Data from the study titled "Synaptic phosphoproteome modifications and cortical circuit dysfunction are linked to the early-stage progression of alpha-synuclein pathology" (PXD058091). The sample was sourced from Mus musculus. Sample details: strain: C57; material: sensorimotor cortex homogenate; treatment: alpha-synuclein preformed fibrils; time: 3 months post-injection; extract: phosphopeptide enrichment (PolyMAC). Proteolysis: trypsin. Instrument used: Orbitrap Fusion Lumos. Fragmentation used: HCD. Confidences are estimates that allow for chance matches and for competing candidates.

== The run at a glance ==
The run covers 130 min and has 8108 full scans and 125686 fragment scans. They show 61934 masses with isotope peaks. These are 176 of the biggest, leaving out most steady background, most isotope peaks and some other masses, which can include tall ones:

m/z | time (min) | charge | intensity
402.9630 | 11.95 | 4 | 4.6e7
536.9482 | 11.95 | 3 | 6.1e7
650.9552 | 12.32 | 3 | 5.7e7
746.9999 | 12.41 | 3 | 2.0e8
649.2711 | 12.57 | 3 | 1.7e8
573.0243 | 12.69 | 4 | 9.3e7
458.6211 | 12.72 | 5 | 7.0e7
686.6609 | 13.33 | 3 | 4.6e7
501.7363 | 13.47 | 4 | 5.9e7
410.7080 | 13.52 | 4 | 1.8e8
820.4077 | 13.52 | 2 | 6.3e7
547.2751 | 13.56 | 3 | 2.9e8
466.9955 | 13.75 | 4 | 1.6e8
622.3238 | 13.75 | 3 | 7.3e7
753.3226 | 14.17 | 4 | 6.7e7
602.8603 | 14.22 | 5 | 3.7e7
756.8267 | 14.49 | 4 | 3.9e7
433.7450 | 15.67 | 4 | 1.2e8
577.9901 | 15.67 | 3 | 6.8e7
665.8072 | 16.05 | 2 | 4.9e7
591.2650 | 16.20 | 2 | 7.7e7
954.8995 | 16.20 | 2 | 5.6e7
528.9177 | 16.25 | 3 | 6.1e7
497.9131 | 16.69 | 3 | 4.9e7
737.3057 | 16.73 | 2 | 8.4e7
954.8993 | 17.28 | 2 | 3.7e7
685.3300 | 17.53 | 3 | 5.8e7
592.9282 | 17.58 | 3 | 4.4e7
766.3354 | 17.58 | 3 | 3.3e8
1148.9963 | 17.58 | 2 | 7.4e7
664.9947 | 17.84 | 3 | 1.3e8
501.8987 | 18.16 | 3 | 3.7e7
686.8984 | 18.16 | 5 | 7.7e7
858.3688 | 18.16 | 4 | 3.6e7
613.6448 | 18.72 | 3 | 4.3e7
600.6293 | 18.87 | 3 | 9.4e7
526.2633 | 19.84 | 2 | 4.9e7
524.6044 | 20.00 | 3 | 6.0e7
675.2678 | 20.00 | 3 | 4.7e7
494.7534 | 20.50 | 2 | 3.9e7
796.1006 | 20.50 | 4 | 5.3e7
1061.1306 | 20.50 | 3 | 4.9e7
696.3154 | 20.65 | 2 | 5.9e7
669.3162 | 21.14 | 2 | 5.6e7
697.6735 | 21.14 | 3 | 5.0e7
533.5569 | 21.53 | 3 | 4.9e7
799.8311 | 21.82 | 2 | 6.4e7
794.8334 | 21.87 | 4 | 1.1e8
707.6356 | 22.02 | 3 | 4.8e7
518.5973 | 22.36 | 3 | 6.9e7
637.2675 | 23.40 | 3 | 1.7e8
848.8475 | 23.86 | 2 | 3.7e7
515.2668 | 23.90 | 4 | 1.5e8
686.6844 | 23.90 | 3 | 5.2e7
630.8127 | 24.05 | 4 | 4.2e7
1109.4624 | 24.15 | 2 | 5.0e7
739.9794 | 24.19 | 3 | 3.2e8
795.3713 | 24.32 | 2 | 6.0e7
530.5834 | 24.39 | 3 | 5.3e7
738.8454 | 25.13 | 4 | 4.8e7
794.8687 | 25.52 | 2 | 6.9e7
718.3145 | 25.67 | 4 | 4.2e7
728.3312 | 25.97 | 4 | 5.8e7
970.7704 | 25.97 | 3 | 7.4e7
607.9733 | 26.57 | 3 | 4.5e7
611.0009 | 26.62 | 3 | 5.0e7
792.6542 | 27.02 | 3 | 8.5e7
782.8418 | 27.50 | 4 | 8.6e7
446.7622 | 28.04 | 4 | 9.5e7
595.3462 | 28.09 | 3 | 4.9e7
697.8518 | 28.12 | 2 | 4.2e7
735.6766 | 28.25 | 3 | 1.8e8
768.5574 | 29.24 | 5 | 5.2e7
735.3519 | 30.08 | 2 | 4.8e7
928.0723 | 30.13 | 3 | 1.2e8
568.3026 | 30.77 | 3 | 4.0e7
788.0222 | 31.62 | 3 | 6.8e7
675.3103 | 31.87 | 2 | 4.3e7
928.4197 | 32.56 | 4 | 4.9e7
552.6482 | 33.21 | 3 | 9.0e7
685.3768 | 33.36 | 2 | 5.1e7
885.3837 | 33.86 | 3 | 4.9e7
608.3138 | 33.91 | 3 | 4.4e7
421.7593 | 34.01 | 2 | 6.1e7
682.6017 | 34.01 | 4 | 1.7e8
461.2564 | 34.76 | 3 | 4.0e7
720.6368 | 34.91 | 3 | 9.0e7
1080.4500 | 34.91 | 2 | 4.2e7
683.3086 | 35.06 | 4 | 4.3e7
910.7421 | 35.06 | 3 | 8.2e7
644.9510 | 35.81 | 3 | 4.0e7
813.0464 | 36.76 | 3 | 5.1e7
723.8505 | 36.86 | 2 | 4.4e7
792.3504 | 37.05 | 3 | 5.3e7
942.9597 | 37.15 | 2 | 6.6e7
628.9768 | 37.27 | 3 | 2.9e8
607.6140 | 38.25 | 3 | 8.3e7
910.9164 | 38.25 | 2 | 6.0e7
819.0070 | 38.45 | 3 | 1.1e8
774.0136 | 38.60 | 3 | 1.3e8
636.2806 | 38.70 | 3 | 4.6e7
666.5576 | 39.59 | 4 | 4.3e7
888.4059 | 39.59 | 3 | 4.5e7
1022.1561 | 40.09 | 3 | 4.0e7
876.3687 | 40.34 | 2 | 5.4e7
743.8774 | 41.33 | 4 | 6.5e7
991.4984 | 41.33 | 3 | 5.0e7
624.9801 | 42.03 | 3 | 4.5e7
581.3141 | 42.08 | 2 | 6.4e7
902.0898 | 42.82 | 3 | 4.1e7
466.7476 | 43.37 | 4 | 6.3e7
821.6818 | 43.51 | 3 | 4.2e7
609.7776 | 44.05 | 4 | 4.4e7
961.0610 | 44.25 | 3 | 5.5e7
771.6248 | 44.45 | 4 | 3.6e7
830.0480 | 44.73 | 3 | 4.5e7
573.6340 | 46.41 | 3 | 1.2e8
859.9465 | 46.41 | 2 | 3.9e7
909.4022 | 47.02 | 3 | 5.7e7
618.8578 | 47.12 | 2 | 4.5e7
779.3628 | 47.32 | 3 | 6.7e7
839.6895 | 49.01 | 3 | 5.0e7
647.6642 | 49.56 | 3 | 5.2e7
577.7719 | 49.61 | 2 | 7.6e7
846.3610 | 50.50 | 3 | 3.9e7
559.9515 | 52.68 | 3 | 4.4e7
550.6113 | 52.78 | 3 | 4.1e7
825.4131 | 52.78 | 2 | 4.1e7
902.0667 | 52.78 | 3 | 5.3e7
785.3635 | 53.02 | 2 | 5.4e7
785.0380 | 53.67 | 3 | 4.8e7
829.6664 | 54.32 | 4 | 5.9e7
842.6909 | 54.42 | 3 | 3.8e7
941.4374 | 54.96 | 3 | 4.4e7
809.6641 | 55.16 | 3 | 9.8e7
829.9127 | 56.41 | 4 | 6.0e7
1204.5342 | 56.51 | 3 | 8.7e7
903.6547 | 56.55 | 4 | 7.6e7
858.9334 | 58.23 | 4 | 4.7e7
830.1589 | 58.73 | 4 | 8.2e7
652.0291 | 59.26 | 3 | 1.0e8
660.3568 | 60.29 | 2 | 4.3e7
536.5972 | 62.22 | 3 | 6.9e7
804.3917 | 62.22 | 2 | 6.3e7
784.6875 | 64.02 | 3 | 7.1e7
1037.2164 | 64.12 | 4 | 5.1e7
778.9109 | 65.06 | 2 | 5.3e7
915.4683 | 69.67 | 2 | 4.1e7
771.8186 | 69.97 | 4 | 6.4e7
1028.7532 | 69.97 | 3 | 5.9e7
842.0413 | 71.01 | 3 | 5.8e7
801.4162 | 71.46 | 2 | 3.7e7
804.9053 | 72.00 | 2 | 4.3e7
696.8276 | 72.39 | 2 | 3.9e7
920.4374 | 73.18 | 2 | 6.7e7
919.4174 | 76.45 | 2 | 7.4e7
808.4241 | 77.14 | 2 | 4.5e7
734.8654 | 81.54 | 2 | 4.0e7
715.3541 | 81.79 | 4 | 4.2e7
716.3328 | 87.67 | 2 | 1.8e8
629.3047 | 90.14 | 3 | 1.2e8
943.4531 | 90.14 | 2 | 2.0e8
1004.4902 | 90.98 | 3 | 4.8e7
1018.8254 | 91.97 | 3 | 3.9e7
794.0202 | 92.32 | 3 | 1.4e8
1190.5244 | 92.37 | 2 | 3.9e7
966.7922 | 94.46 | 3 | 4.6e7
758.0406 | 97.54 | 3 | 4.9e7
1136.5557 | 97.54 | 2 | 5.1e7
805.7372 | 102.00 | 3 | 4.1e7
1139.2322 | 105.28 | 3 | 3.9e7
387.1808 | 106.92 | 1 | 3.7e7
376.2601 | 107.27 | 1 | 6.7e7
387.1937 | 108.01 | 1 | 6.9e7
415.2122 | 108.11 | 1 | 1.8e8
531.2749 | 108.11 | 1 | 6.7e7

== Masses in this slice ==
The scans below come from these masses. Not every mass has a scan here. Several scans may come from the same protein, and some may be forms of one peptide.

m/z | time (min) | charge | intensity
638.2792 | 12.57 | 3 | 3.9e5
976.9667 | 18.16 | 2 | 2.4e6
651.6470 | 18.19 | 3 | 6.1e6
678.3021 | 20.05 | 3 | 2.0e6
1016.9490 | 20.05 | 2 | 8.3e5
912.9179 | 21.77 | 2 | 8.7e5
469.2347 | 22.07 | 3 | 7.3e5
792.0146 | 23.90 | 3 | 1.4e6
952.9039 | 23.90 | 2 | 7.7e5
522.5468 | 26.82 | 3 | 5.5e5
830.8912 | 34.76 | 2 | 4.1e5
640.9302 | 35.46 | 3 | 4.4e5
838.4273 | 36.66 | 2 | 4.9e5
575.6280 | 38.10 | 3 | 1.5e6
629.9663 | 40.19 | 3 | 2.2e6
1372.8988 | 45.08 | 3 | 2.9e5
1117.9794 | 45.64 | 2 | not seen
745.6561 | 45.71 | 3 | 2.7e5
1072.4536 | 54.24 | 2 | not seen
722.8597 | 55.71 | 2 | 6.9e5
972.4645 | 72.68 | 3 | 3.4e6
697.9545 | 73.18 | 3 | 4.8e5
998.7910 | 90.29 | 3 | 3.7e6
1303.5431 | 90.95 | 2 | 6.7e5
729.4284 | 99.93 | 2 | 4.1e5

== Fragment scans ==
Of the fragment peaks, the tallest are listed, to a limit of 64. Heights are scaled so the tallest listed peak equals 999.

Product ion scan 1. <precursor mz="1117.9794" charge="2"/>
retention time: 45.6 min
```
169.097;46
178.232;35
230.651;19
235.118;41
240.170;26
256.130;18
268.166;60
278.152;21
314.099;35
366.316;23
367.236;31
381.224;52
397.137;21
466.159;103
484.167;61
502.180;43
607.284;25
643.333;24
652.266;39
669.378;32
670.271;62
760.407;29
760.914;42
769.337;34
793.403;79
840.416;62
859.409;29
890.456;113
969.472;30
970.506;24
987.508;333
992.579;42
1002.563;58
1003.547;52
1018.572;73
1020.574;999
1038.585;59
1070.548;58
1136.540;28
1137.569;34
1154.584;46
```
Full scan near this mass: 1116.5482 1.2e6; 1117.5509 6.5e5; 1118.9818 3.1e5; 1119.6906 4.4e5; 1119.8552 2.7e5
Hits:
#1 [+42.0106]-S[+79.9663]SDTSPAVVTT[+79.9663]PPPPSMPHK - 0.40
#2 [+42.0106]-SSDTS[+79.9663]PAVVTT[+79.9663]PPPPSMPHK - 0.25
#3 [+42.0106]-SS[+79.9663]DTSPAVVTT[+79.9663]PPPPSMPHK - 0.15
#4 [+42.0106]-SSDT[+79.9663]SPAVVTT[+79.9663]PPPPSMPHK - 0.05
Localization is not certain.
Source protein: Gamma-adducin (Add3, Q9QYB5)
Annotation for the leading candidate: 256.130 internal SPA | 268.166 internal PAV | 314.099 b3-H3PO4 | 367.236 internal PAVV | 381.224 y3 | 502.180 b5-H3PO4 | 670.271 b7-H3PO4 | 769.337 b8-H3PO4 | 793.403 y7 | 890.456 y8 | 987.508 y9 | 1070.548 y10-H3PO4

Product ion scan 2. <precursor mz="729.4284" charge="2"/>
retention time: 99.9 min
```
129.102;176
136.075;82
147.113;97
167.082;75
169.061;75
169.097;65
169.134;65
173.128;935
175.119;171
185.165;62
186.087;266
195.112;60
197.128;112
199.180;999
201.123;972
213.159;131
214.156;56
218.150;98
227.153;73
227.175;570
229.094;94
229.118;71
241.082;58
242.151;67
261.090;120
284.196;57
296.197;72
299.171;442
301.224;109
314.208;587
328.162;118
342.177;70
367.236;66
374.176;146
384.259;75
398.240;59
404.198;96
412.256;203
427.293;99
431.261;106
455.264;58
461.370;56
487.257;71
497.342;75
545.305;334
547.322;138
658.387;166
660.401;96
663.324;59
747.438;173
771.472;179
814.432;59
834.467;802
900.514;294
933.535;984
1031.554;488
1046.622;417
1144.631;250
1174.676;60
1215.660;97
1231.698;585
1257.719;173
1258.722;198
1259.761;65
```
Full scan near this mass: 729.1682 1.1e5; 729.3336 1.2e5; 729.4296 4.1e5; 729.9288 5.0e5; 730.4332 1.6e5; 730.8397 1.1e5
Hits:
#1 TVLIMELINNVAK - 0.99
Source protein: ATP synthase F(1) complex catalytic subunit beta, mitochondrial (Atp5f1b, P56480)
Annotation: 129.102 y1-H2O | 147.113 y1 | 173.128 a2 | 201.123 b2 | 218.150 y2 | 296.197 b3-H2O | 314.208 b3 | 328.162 internal NNV | 342.177 internal INN | 374.176 internal IME | 427.293 b4 | 431.261 y4 | 455.264 internal LINN | 487.257 internal LIME | 545.305 y5 | 658.387 y6 | 771.472 y7 | 900.514 y8 | 1031.554 y9 | 1144.631 y10 | 1257.719 y11 | 1258.722 y11 M+1
Likely also present: LIGQIVSSITASLR, charge 2, m/z 729.44; its peaks: 175.119 y1 | 227.175 b2 | 284.196 b3 | 412.256 b4 | 547.322 y5 | 660.401 y6 | 747.438 y7 | 834.467 y8 | 933.535 y9 | 1046.622 y10 | 1174.676 y11 | 1231.698 y12

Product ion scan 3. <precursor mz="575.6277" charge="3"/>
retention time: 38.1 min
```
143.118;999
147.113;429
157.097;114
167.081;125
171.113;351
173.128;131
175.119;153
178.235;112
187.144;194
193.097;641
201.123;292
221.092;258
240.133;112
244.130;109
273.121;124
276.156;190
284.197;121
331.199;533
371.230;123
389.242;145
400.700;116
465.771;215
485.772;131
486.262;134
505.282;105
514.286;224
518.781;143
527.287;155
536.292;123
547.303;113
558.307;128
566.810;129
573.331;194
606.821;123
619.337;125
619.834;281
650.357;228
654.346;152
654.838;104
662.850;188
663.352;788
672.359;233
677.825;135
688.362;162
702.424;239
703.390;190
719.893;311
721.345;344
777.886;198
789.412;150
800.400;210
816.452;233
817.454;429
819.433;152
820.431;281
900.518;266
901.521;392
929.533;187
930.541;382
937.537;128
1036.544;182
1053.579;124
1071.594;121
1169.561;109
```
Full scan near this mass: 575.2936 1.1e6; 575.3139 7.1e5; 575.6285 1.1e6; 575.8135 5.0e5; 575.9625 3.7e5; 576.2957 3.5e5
Hits:
#1 GLLSGQTS[+79.9663]PTNAKLEK picked at isotope +1 - 0.55
#2 GLLSGQT[+79.9663]SPTNAKLEK picked at isotope +1 - 0.15
#3 GLLS[+79.9663]GQTSPTNAKLEK picked at isotope +1 - 0.10
Localization is not certain.
Source protein: BLOC-1-related complex subunit 5 (Borcs5, Q9D920), if the peptide is right
Annotation for the leading candidate: 143.118 a2 | 147.113 y1 | 171.113 b2 | 273.121 internal SGQ | 276.156 y2 | 284.197 b3 | 371.230 b4 | 389.242 y3 | 619.337 b13-H3PO4²⁺ | 619.834 b13-H3PO4²⁺ M+1 | 702.424 y6 | 900.518 y8 | 901.521 y8 M+1

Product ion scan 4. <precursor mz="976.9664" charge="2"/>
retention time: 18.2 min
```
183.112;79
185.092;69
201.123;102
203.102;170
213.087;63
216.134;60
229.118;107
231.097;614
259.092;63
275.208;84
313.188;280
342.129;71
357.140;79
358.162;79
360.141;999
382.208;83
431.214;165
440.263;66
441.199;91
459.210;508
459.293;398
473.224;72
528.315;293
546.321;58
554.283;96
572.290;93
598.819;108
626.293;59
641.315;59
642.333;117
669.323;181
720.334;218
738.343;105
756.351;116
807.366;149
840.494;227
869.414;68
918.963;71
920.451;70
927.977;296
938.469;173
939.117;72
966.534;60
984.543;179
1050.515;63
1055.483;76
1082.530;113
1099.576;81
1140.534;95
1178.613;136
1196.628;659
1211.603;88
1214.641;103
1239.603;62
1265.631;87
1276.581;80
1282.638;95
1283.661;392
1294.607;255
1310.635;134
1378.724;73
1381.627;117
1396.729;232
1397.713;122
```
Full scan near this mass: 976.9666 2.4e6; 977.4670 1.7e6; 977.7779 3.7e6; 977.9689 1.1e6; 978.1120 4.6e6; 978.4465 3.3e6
Hits:
#1 TEEVLSPDGSPSKS[+79.9663]PSKK - 0.95
Source protein: Gamma-adducin (Add3, Q9QYB5)
Annotation: 183.112 internal LS-H2O | 185.092 internal SP | 201.123 internal LS | 203.102 a2 | 213.087 b2-H2O | 216.134 internal SK | 229.118 internal EV | 231.097 b2 | 259.092 internal EE | 275.208 y2 | 313.188 internal PSK | 342.129 b3-H2O | 357.140 internal SPDG | 358.162 internal EEV | 360.141 b3 | 431.214 a4 | 441.199 b4-H2O | 459.210 b4 | 459.293 y4 | 528.315 y5-H3PO4 | 554.283 b5-H2O | 572.290 b5 | 598.819 y12-H3PO4²⁺ | 626.293 y5 | 641.315 b6-H2O | 642.333 y13-H3PO4²⁺ | 840.494 y8-H3PO4 | 920.451 y8-H2O | 927.977 precursor-H3PO4²⁺ | 938.469 y8 | 984.543 y10-H3PO4 | 1082.530 y10 | 1099.576 y11-H3PO4 | 1196.628 y12-H3PO4 | 1276.581 y12-H2O | 1283.661 y13-H3PO4 | 1294.607 y12 | 1381.627 y13 | 1396.729 y14-H3PO4

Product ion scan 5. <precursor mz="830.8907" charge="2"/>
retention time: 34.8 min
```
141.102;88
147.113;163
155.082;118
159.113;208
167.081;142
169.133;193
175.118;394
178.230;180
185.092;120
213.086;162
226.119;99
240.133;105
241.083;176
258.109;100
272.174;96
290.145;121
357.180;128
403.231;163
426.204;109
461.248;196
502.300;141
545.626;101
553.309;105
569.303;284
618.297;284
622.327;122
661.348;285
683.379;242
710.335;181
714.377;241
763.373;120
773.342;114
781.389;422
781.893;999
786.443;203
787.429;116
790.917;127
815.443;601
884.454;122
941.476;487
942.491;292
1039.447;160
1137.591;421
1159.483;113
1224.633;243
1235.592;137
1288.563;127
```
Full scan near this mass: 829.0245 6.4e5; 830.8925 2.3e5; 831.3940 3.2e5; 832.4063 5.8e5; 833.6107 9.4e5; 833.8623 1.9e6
Hits:
#1 GPSPSPVGS[+79.9663]PASVAQSR - 0.99
Source protein: AT-rich interactive domain-containing protein 1A (Arid1a, A2BH40)
Annotation: 155.082 b2 | 167.081 internal PS-H2O | 175.118 y1 | 185.092 internal PS | 426.204 b5 | 461.248 y4 | 569.303 y12-H3PO4²⁺ | 618.297 y12²⁺ | 622.327 b7 | 661.348 y14-H3PO4²⁺ | 710.335 y14²⁺ | 781.893 precursor-H3PO4²⁺ | 815.443 y8 | 884.454 y9-H3PO4 | 941.476 y10-H3PO4 | 1039.447 y10 | 1137.591 y12-H3PO4 | 1224.633 y13-H3PO4 | 1235.592 y12

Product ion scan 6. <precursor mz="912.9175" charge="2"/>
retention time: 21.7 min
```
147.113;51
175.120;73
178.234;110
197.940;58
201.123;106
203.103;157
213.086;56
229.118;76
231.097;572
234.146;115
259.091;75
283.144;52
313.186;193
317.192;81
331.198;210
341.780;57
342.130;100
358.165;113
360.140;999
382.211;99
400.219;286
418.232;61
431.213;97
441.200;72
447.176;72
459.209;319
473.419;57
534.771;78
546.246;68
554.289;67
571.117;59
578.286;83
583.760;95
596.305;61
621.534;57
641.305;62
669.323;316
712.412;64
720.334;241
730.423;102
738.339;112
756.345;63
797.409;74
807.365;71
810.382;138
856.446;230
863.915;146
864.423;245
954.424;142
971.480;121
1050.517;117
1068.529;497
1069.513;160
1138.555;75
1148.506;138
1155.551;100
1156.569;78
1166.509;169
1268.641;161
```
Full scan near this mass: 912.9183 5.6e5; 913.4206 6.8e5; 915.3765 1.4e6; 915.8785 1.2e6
Compared with scan 4, the neutral mass is about 128.10 Da lighter. Shared peaks include scan 4's b2, b3 and b4. Shifted by that mass: scan 4's y2 to 147.113 (y1 here), y4 to 331.198 (y3 here), y8 to 810.382 (y7 here), y10 to 954.424 (y9 here), y12 to 1166.509 (y11 here).
Hits:
#1 TEEVLSPDGSPSKS[+79.9663]PSK - 0.90
Source protein: Gamma-adducin (Add3, Q9QYB5)
Annotation: 147.113 y1 | 201.123 internal LS | 203.103 a2 | 213.086 b2-H2O | 229.118 internal EV | 231.097 b2 | 234.146 y2 | 259.091 internal EE | 313.186 y3-H2O | 331.198 y3 | 342.130 b3-H2O | 360.140 b3 | 400.219 y4-H3PO4 | 431.213 a4 | 441.200 b4-H2O | 459.209 b4 | 534.771 y11-H3PO4²⁺ | 554.289 b5-H2O | 578.286 y12-H3PO4²⁺ | 583.760 y11²⁺ | 810.382 y7 | 856.446 y9-H3PO4 | 954.424 y9 | 971.480 y10-H3PO4 | 1068.529 y11-H3PO4 | 1148.506 y11-H2O | 1166.509 y11 | 1268.641 y13-H3PO4

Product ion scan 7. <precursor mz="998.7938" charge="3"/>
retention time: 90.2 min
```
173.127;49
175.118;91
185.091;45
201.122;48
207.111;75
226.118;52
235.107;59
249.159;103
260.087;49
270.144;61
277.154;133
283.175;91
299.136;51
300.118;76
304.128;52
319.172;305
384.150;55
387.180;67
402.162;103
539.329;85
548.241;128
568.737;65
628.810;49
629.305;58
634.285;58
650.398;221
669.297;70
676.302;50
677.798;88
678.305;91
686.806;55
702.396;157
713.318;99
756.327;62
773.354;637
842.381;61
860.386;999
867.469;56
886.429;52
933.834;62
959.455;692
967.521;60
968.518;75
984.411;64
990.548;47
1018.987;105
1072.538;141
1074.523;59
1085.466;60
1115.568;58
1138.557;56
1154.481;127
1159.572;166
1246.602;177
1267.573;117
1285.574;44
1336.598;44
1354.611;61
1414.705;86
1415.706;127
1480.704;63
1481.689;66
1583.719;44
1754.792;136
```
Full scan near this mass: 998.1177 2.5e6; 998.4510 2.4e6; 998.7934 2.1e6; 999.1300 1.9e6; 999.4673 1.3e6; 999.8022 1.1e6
Hits:
#1 IYIDS[+79.9663]PTNTSISAASFSSLVSPQGGDGSR - 0.95
#2 IYIDSPT[+79.9663]NTSISAASFSSLVSPQGGDGSR - 0.05
Localization is not certain.
Source protein: Sphingomyelin phosphodiesterase 3 (Smpd3, Q9JJY3)
Annotation for the leading candidate: 173.127 internal SI-CO | 175.118 y1 | 185.091 internal SP | 201.122 internal SI | 207.111 internal SF-CO | 226.118 internal PQ | 235.107 internal SF | 249.159 a2 | 277.154 b2 | 319.172 y3 | 387.180 y8²⁺ | 548.241 y6 | 676.302 y7 | 756.327 y8-NH3 | 773.354 y8 | 842.381 y9-H2O | 860.386 y9 | 886.429 b8-H3PO4 | 959.455 y10 | 984.411 b8 | 1072.538 y11 | 1085.466 b9 | 1154.481 b10-H2O | 1159.572 y12 | 1246.602 y13 | 1267.573 b11-H2O | 1285.574 b11 | 1480.704 y15
Likely also present: SGDAAIVDMVPGKPMC[+57.0215]VESFSDYPPLGR, charge 3, m/z 999.14; its peaks: 260.087 b3 | 402.162 b5 | 539.329 y5 | 702.396 y6 | 1138.557 y10 | 1754.792 y15

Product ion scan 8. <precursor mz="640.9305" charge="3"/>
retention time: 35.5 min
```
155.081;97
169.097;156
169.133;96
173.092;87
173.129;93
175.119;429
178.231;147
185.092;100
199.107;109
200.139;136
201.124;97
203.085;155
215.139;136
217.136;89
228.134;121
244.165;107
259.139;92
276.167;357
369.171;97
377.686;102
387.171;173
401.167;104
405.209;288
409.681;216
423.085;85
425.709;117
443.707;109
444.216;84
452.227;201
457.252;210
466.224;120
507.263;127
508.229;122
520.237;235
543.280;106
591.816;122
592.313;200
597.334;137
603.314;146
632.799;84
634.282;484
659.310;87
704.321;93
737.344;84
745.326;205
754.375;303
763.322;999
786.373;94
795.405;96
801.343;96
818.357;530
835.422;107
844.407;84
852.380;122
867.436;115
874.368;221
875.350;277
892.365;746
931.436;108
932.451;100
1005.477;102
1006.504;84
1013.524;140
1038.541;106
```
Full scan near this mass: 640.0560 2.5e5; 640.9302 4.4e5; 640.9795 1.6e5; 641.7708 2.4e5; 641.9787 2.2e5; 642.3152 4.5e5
Hits:
#1 MM[+15.9949]KDIS[+79.9663]NLEENDETR - 0.60
#2 M[+15.9949]MKDIS[+79.9663]NLEENDETR - 0.40
Localization is not certain.
Source protein: Sodium-dependent neutral amino acid transporter SLC6A17 (Slc6a17, Q8BJI1)
Annotation for the leading candidate: 175.119 y1 | 200.139 internal NL-CO | 228.134 internal NL | 259.139 y2-NH3 | 276.167 y2 | 405.209 y3 | 409.681 b7-H3PO4²⁺ | 466.224 b8-H3PO4²⁺ | 520.237 y4 | 634.282 y5 | 763.322 y6 | 818.357 b7-H3PO4 | 892.365 y7 | 931.436 b8-H3PO4

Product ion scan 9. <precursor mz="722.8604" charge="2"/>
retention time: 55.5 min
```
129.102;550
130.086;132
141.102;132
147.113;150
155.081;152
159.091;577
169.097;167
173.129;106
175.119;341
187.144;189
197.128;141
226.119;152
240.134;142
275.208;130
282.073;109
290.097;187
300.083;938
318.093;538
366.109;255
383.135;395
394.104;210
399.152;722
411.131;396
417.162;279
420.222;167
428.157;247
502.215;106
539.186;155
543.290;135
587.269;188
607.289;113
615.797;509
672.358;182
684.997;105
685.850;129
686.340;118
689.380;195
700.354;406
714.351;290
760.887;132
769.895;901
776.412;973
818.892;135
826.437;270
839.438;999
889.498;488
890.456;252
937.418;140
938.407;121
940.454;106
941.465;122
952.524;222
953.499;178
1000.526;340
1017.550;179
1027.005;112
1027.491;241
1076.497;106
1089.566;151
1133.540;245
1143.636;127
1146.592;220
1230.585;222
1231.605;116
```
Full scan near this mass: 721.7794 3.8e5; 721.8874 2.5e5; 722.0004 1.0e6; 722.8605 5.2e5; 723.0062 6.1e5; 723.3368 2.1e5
Hits:
#1 TLPGWNTDISNAR - 0.65
Source protein: Adenylosuccinate synthetase isozyme 2 (Adss2, P46664), if the peptide is right
Annotation: 159.091 immonium W | 175.119 y1 | 187.144 a2 | 197.128 b2-H2O | 543.290 y5-NH3 | 607.289 y11-NH3²⁺ | 615.797 y11²⁺ | 714.351 precursor-NH3²⁺ | 1133.540 y10 | 1230.585 y11

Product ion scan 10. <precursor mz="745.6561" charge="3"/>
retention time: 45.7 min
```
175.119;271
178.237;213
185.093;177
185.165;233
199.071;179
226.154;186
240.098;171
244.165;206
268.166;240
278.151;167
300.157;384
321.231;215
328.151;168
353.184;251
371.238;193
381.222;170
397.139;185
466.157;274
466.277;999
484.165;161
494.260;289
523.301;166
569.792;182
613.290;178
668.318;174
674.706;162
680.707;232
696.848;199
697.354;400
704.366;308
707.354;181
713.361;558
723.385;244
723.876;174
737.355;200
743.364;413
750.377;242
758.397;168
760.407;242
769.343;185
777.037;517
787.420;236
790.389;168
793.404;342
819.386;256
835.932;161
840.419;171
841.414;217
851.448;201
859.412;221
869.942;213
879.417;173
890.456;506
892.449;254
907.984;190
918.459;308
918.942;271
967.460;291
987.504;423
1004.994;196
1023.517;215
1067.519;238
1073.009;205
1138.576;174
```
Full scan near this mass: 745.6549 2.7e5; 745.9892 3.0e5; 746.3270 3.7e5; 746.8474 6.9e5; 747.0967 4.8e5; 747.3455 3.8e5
Hits:
#1 [+42.0106]-SSDTS[+79.9663]PAVVTT[+79.9663]PPPPSMPHK - 0.25
#2 [+42.0106]-SSDTS[+79.9663]PAVVT[+79.9663]TPPPPSMPHK - 0.20
#3 [+42.0106]-S[+79.9663]SDTSPAVVTT[+79.9663]PPPPSMPHK - 0.10
#4 [+42.0106]-S[+79.9663]SDTSPAVVT[+79.9663]TPPPPSMPHK - 0.05
Localization is not certain.
Source protein: Gamma-adducin (Add3, Q9QYB5), if the peptide is right
Annotation for the leading candidate: 199.071 b2-H2O | 300.157 y5²⁺ | 381.222 y3 | 494.260 y9²⁺ | 769.343 b8-H3PO4 | 793.404 y7 | 890.456 y8 | 987.504 y9

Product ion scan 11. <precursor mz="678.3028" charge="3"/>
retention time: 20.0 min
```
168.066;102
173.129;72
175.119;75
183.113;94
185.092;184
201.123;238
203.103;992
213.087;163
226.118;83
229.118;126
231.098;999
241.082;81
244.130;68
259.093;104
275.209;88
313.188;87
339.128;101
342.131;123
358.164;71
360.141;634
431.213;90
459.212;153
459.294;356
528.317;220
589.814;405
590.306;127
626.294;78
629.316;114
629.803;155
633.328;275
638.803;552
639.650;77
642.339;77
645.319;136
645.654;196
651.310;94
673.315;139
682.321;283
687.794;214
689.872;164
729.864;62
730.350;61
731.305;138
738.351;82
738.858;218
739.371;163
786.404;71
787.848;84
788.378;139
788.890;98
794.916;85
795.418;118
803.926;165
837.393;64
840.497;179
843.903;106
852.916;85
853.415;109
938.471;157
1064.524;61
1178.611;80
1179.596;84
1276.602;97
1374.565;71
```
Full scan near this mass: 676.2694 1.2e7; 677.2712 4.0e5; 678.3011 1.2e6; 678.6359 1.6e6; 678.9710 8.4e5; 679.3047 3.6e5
Against scan 4, this peptide measures about 79.97 Da heavier. Recurring here: that scan's b2, b3, b4, y2, y4, y5 and y8. Shifted by that mass: that scan's y12 to 1374.565.
Hits:
#1 TEEVLSPDGS[+79.9663]PSKS[+79.9663]PSKK - 0.98
Source protein: Gamma-adducin (Add3, Q9QYB5)
Annotation: 173.129 internal LS-CO | 183.113 internal LS-H2O | 185.092 internal SP | 201.123 internal LS | 203.103 a2 | 213.087 b2-H2O | 229.118 internal EV | 231.098 b2 | 241.082 internal EE-H2O | 259.093 internal EE | 275.209 y2 | 313.188 internal PSK | 342.131 b3-H2O | 358.164 internal EEV | 360.141 b3 | 431.213 a4 | 459.212 b4 | 459.294 y4 | 528.317 y5-H3PO4 | 626.294 y5 | 638.803 y12-H3PO4²⁺ | 682.321 y13-H3PO4²⁺ | 687.794 y12²⁺ | 731.305 y13²⁺ | 738.858 y14-H3PO4²⁺ | 787.848 y14²⁺ | 837.393 y15²⁺ | 840.497 y8-H3PO4 | 852.916 y16-H3PO4²⁺ | 853.415 y16-H3PO4²⁺ M+1 | 938.471 y8 | 1064.524 y10-H3PO4 | 1276.602 y12-H3PO4 | 1374.565 y12

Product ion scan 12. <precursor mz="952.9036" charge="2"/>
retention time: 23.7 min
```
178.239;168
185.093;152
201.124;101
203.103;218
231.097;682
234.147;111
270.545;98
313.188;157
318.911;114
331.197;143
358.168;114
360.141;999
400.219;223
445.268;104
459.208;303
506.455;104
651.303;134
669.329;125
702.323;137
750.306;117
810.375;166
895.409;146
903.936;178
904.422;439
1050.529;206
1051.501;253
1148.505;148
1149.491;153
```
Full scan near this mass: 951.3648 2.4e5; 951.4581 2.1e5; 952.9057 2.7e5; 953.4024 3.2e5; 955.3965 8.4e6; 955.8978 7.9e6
Compared with scan 6, this peptide measures about 79.97 Da heavier. Shared peaks include scan 6's b2, b3, b4, y2, y3 and y7.
Hits:
#1 TEEVLSPDGS[+79.9663]PSKS[+79.9663]PSK - 0.90
Source protein: Gamma-adducin (Add3, Q9QYB5)
Annotation: 185.093 internal SP | 201.124 internal LS | 203.103 a2 | 231.097 b2 | 234.147 y2 | 313.188 y3-H2O | 331.197 y3 | 360.141 b3 | 400.219 y4-H3PO4 | 459.208 b4 | 810.375 y7 | 1148.505 y11-H3PO4

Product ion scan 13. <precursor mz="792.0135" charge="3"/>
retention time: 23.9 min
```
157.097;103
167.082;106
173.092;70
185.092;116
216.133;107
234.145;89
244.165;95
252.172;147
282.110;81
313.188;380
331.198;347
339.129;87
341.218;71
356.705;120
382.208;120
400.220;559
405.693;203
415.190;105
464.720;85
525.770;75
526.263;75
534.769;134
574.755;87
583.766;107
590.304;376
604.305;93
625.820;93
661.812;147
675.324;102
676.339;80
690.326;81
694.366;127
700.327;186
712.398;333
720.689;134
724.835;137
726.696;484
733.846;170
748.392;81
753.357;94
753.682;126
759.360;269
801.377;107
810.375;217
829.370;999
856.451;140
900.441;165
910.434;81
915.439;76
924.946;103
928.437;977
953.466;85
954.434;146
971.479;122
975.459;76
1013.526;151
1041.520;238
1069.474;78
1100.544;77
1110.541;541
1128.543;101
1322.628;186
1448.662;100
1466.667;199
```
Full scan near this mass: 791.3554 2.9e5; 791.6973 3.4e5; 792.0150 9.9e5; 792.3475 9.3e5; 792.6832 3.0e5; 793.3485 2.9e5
Compared with scan 12, this peptide measures about 469.23 Da heavier. Shared peaks include scan 12's y2, y3 and y7. Moved by the same mass: that scan's b2 to 700.327 (b6 here), b3 to 829.370 (b7 here), b4 to 928.437 (b8 here).
Hits:
#1 SPERTEEVLS[+79.9663]PDGSPSKS[+79.9663]PSK - 0.90
#2 SPERTEEVLS[+79.9663]PDGSPSKSPS[+79.9663]K - 0.05
Localization is not certain.
Source protein: Gamma-adducin (Add3, Q9QYB5)
Annotation for the leading candidate: 157.097 a2 | 167.082 b2-H2O | 185.092 b2 | 216.133 y2-H2O | 234.145 y2 | 313.188 y3-H2O | 331.198 y3 | 356.705 y7-H3PO4²⁺ | 400.220 y4-H3PO4 | 405.693 y7²⁺ | 415.190 b7²⁺ | 464.720 b8²⁺ | 534.769 y11-H3PO4²⁺ | 574.755 y11-H2O²⁺ | 583.766 y11²⁺ | 604.305 b11-H3PO4²⁺ | 661.812 b12-H3PO4²⁺ | 690.326 b13-H3PO4²⁺ | 700.327 b6 | 712.398 y7-H3PO4 | 733.846 b14-H3PO4²⁺ | 759.360 precursor-H3PO4³⁺ | 801.377 a7 | 810.375 y7 | 829.370 b7 | 856.451 y9-H3PO4 | 900.441 a8 | 910.434 b8-H2O | 928.437 b8 | 954.434 y9 | 971.479 y10-H3PO4 | 1013.526 a9 | 1041.520 b9 | 1110.541 b10-H3PO4 | 1322.628 b12-H3PO4 | 1466.667 b14-H3PO4

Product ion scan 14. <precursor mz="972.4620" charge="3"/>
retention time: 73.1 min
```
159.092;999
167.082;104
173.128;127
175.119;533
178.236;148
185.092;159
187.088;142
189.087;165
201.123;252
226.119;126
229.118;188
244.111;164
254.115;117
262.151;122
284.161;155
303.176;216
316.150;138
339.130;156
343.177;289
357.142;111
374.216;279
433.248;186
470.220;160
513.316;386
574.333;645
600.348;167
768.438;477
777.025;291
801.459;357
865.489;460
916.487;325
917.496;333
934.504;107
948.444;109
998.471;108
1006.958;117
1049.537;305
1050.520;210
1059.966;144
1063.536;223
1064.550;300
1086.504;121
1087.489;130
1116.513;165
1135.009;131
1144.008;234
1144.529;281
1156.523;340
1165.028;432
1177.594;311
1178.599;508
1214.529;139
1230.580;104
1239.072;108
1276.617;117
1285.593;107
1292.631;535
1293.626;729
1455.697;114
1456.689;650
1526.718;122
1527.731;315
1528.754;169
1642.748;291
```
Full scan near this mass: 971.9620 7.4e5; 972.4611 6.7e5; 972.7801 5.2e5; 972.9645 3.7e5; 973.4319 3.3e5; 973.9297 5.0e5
Hits:
#1 EVSPYFKNSAGGTSVGWDS[+79.9663]PPASPLQR picked at isotope +1 - 0.90
Source protein: Alpha-1-syntrophin (Snta1, Q61234)
Annotation: 159.092 immonium W | 175.119 y1 | 201.123 a2 | 229.118 b2 | 284.161 internal VSP | 303.176 y2 | 316.150 b3 | 343.177 internal VGW | 433.248 y8²⁺ | 513.316 y4 | 600.348 y5 | 768.438 y7 | 865.489 y8 | 934.504 y9-H3PO4 | 948.444 b8-NH3 | 1049.537 y10-H3PO4 | 1292.631 y12-H3PO4 | 1293.626 y12-H3PO4 M+1

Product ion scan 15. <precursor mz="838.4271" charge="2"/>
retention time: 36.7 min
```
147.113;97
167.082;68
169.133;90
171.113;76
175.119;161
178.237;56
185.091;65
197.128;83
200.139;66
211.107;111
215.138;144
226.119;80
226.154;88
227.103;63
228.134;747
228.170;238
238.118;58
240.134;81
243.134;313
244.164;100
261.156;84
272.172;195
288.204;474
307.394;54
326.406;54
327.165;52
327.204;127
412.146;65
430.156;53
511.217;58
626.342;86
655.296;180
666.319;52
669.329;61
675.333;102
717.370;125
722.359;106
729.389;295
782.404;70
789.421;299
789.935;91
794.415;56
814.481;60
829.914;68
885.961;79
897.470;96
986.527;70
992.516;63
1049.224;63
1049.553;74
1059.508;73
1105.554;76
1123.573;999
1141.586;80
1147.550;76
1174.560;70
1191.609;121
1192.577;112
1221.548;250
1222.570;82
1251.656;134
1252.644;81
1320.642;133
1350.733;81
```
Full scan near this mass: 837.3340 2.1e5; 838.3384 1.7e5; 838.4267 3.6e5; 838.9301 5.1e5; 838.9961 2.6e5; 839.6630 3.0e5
Hits:
#1 VQVKPEVS[+79.9663]PTQDIR - 0.99
Source protein: RanBP-type and C3HC4-type zinc finger-containing protein 1 (Rbck1, Q9WUB0)
Annotation: 175.119 y1 | 200.139 a2 | 211.107 b2-NH3 | 226.154 internal KP | 227.103 internal PE | 228.134 b2 | 228.170 internal VK | 288.204 y2 | 327.165 internal PTQ | 327.204 b3 | 626.342 y11-H3PO4²⁺ | 666.319 y11-H2O²⁺ | 675.333 y11²⁺ | 729.389 y6 | 829.914 precursor-NH3²⁺ | 897.470 y8-H3PO4 | 1123.573 y10-H3PO4 | 1221.548 y10 | 1251.656 y11-H3PO4 | 1350.733 y12-H3PO4

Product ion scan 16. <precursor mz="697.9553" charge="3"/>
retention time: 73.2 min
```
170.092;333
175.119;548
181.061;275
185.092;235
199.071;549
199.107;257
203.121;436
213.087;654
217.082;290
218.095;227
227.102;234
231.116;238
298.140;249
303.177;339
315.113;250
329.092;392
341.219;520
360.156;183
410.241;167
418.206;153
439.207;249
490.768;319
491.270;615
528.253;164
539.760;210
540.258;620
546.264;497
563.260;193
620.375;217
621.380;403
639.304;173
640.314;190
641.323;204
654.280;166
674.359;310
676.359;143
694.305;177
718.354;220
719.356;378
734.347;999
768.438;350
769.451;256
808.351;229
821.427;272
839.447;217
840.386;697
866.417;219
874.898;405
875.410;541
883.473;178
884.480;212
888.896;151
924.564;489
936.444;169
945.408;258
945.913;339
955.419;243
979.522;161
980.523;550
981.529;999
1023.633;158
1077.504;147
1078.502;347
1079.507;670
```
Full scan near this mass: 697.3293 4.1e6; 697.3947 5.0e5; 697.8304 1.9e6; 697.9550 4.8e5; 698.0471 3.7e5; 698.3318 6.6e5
Hits:
#1 NMS[+79.9663]PDLRQDFNMMEQR - 0.99
Source protein: Gamma-adducin (Add3, Q9QYB5)
Annotation: 175.119 y1 | 218.095 a2 | 303.177 y2 | 315.113 b3-H3PO4 | 563.260 y4 | 694.305 y5 | 734.347 y11²⁺ | 808.351 y6 | 840.386 y13²⁺ | 874.898 y14-H3PO4²⁺ | 955.419 y7

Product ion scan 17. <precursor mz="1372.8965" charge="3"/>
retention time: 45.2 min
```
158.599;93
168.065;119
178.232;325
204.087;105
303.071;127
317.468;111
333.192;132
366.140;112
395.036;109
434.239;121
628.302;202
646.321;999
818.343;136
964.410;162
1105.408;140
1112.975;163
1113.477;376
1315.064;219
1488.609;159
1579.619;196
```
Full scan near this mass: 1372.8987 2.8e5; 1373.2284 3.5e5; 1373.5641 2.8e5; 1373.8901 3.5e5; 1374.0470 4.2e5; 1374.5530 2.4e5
Hits:
#1 SVSDPTSC[+57.0215]TSSEAVS[+79.9663]TSQPAMAAC[+57.0215]QHQHSSTGDPDTWK picked at isotope +1 - 0.05
#2 SVSDPTSC[+57.0215]TSS[+79.9663]EAVSTSQPAMAAC[+57.0215]QHQHSSTGDPDTWK picked at isotope +1 - 0.05
#3 SVSDPTSC[+57.0215]TS[+79.9663]SEAVSTSQPAMAAC[+57.0215]QHQHSSTGDPDTWK picked at isotope +1 - 0.05
#4 SVSDPTS[+79.9663]C[+57.0215]TSSEAVSTSQPAMAAC[+57.0215]QHQHSSTGDPDTWK picked at isotope +1 - 0.05
Localization is not certain.
Source protein: Protein ENTREP2 (Entrep2, Q6A044), if the peptide is right
Annotation for the leading candidate: 333.192 y2 | 434.239 y3 | 628.302 y5-H2O | 646.321 y5 | 1112.975 y20²⁺ | 1113.477 y20²⁺ M+1

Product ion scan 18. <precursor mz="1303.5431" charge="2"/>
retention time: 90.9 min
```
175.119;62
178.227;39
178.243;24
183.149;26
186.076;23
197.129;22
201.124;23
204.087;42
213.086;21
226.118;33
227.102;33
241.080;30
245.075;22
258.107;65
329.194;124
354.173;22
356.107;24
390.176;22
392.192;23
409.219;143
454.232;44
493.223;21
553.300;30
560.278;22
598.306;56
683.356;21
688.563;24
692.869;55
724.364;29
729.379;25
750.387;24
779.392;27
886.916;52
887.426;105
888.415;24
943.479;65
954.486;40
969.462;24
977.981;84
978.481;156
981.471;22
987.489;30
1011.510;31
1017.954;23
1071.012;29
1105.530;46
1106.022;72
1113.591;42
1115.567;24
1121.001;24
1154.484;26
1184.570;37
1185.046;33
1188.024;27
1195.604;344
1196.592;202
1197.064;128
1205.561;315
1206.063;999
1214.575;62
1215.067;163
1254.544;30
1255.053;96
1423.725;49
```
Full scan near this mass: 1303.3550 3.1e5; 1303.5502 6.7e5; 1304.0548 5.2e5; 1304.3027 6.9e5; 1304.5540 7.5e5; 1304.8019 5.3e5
Hits:
#1 AES[+79.9663]ADS[+79.9663]LGSEDRDLLYSIDAYR - 0.95
Source protein: Anillin (Anln, Q8K298)
Annotation: 175.119 y1 | 392.192 y3-NH3 | 409.219 y3 | 692.869 y11²⁺ | 724.364 y6 | 750.387 y12²⁺ | 886.916 y15²⁺ | 887.426 y7 | 943.479 y16²⁺ | 977.981 y17-H3PO4²⁺ | 978.481 y17-H3PO4²⁺ M+1 | 1017.954 y17-H2O²⁺ | 1071.012 y19-H3PO4²⁺ | 1113.591 y9 | 1254.544 precursor-H3PO4²⁺

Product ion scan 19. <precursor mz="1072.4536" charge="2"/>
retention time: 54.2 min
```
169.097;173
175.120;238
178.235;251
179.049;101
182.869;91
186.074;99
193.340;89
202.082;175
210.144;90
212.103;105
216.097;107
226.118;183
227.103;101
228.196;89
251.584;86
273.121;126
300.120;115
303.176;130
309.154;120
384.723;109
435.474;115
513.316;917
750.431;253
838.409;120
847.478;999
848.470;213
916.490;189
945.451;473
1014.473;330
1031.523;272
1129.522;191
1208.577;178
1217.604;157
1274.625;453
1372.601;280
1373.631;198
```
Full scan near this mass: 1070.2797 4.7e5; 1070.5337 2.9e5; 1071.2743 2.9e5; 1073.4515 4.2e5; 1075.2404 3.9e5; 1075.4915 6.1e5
Hits:
#1 NSAGGTSVGWDS[+79.9663]PPAS[+79.9663]PLQR - 0.99
Source protein: Alpha-1-syntrophin (Snta1, Q61234)
Annotation: 169.097 internal PA | 175.120 y1 | 202.082 b2 | 216.097 internal SAG | 273.121 b3 | 303.176 y2 | 513.316 y4 | 750.431 y7-H3PO4 | 847.478 y8-H3PO4 | 945.451 y8 | 1014.473 y9-H3PO4 | 1129.522 y10-H3PO4 | 1372.601 y12-H3PO4

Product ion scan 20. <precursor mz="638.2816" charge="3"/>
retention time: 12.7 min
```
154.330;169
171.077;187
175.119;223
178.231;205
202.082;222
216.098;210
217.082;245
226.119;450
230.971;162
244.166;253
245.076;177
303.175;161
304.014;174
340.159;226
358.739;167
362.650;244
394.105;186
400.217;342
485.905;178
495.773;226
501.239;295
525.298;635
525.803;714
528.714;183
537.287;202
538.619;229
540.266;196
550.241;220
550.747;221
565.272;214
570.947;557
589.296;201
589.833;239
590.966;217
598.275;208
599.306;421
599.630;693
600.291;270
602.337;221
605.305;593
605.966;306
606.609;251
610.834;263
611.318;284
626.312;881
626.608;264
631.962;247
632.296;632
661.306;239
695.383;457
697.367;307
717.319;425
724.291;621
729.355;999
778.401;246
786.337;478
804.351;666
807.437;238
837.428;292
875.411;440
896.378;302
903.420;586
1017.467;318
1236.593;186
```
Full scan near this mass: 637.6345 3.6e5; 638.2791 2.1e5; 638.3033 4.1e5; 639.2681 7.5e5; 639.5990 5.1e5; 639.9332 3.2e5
Hits:
#1 SREQSESVNTAPESPS[+79.9663]K - 0.70
#2 SREQSESVNTAPES[+79.9663]PSK - 0.20
Localization is not certain.
Source protein: BRCA1-associated protein (Brap, Q99MP8)
Annotation for the leading candidate: 362.650 y6²⁺ | 400.217 y4-H3PO4 | 501.239 b4 | 626.312 y6-H3PO4 | 717.319 b6 | 724.291 y6 | 786.337 b7-H2O | 804.351 b7 | 896.378 y8 | 903.420 b8 | 1017.467 b9

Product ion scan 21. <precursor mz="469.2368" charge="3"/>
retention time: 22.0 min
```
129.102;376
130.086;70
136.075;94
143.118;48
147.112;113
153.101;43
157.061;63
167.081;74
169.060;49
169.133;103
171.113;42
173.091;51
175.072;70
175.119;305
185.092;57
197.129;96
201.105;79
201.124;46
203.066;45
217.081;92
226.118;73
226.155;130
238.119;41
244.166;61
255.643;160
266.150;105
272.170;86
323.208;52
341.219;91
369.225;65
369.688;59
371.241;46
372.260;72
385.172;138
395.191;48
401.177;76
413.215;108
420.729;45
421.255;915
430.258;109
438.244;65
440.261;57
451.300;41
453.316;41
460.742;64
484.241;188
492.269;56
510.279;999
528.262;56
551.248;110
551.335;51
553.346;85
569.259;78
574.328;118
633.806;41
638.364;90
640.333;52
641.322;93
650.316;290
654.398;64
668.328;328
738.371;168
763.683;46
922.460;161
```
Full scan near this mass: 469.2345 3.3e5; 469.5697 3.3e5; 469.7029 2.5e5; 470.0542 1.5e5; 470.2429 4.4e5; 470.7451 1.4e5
Hits:
#1 VPSEAPSPMPTHR - 0.99
Source protein: Sodium-dependent neutral amino acid transporter SLC6A17 (Slc6a17, Q8BJI1)
Annotation: 167.081 internal PS-H2O | 169.133 a2 | 175.119 y1 | 185.092 internal PS | 197.129 b2 | 217.081 internal SE | 255.643 y4²⁺ | 266.150 b3-H2O | 369.688 y6²⁺ | 385.172 internal PSEA | 395.191 b4-H2O | 484.241 b5 | 492.269 y4-H2O | 510.279 y4 | 569.259 internal PSEAPS | 640.333 a7 | 641.322 y5 | 650.316 b7-H2O | 668.328 b7 | 738.371 y6 | 922.460 y8

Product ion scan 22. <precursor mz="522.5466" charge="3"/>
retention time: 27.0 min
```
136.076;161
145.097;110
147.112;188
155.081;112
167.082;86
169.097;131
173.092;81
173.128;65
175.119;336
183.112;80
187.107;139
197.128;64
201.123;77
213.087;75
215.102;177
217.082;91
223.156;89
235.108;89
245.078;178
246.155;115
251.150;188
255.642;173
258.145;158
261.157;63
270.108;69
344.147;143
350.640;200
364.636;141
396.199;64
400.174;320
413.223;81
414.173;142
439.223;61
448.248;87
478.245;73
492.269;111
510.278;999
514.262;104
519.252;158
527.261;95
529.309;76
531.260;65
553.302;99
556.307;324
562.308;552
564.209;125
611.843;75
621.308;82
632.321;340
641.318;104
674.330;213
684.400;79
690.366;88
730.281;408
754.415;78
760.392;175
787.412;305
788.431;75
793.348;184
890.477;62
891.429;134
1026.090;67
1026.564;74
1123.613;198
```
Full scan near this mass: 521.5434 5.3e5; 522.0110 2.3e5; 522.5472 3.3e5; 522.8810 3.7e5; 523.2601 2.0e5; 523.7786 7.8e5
Against scan 21, the neutral mass is about 159.93 Da heavier. Shared peaks include that scan's b2, y1, y4, y4²⁺ and y5.
Hits:
#1 VPS[+79.9663]EAPS[+79.9663]PMPTHR - 0.99
Source protein: Sodium-dependent neutral amino acid transporter SLC6A17 (Slc6a17, Q8BJI1)
Annotation: 175.119 y1 | 197.128 b2 | 255.642 y4²⁺ | 396.199 y3-NH3 | 413.223 y3 | 492.269 y4-H2O | 510.278 y4 | 564.209 b5 | 641.318 y5 | 730.281 b7-H3PO4
Likely also present: VDEVPDGAVKPPTNK, charge 3, m/z 522.61; its peaks: 147.112 y1 | 215.102 b2 | 261.157 y2 | 344.147 b3 | 556.307 y5 | 684.400 y6 | 1026.564 y10 | 1123.613 y11

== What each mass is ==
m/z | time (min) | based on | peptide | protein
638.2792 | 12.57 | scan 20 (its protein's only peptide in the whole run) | SREQSESVNTAPESPS[+79.9663]K (site uncertain) | Brap (rests on one peptide)
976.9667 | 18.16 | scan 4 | TEEVLSPDGSPSKS[+79.9663]PSKK | Add3
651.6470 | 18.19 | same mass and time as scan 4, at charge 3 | TEEVLSPDGSPSKS[+79.9663]PSKK | Add3
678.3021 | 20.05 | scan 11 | TEEVLSPDGS[+79.9663]PSKS[+79.9663]PSKK | Add3
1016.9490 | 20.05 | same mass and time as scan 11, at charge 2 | TEEVLSPDGS[+79.9663]PSKS[+79.9663]PSKK | Add3
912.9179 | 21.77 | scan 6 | TEEVLSPDGSPSKS[+79.9663]PSK | Add3
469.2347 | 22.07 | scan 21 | VPSEAPSPMPTHR | Slc6a17
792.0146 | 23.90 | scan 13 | SPERTEEVLS[+79.9663]PDGSPSKS[+79.9663]PSK (site uncertain) | Add3
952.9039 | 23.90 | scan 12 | TEEVLSPDGS[+79.9663]PSKS[+79.9663]PSK | Add3
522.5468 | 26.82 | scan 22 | VPS[+79.9663]EAPS[+79.9663]PMPTHR | Slc6a17
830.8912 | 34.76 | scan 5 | GPSPSPVGS[+79.9663]PASVAQSR | Arid1a
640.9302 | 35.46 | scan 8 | MM[+15.9949]KDIS[+79.9663]NLEENDETR (site uncertain) | Slc6a17
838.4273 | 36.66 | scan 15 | VQVKPEVS[+79.9663]PTQDIR | Rbck1
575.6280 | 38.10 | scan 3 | GLLSGQTS[+79.9663]PTNAKLEK picked at isotope +1 (uncertain) | Borcs5, if the peptide is right
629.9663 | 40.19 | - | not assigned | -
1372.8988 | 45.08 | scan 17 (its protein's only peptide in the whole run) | SVSDPTSC[+57.0215]TSSEAVS[+79.9663]TSQPAMAAC[+57.0215]QHQHSSTGDPDTWK picked at isotope +1 (only a guess) | Entrep2, if the peptide is right (rests on one peptide)
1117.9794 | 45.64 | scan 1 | [+42.0106]-S[+79.9663]SDTSPAVVTT[+79.9663]PPPPSMPHK (site uncertain) | Add3
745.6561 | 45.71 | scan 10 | [+42.0106]-SSDTS[+79.9663]PAVVTT[+79.9663]PPPPSMPHK (only a guess) | Add3, if the peptide is right
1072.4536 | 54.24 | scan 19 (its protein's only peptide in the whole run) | NSAGGTSVGWDS[+79.9663]PPAS[+79.9663]PLQR | Snta1 (rests on one peptide)
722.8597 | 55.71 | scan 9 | TLPGWNTDISNAR (uncertain) | Adss2, if the peptide is right
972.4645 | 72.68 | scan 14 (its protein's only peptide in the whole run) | EVSPYFKNSAGGTSVGWDS[+79.9663]PPASPLQR picked at isotope +1 | Snta1 (rests on one peptide)
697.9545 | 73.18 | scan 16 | NMS[+79.9663]PDLRQDFNMMEQR | Add3
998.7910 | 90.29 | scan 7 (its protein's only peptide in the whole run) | IYIDS[+79.9663]PTNTSISAASFSSLVSPQGGDGSR (site uncertain) | Smpd3 (rests on one peptide)
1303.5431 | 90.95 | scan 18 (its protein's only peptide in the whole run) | AES[+79.9663]ADS[+79.9663]LGSEDRDLLYSIDAYR | Anln (rests on one peptide)
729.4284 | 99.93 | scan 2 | TVLIMELINNVAK | Atp5f1b

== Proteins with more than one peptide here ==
- Scans 1, 4, 6, 11, 12, 13 and 16: 5 peptides of Gamma-adducin (Add3, Q9QYB5). These scans cover residues 2-21, 40-55 and 664-685 of its 706 residues. Scan 10 may belong here too.
- Scans 8, 21 and 22: 2 peptides of Sodium-dependent neutral amino acid transporter SLC6A17 (Slc6a17, Q8BJI1). These scans cover residues 660-674 and 680-692 of its 727 residues.
- Scans 14 and 19: 2 peptides of Alpha-1-syntrophin (Snta1, Q61234). These scans cover residues 165-191 of its 503 residues.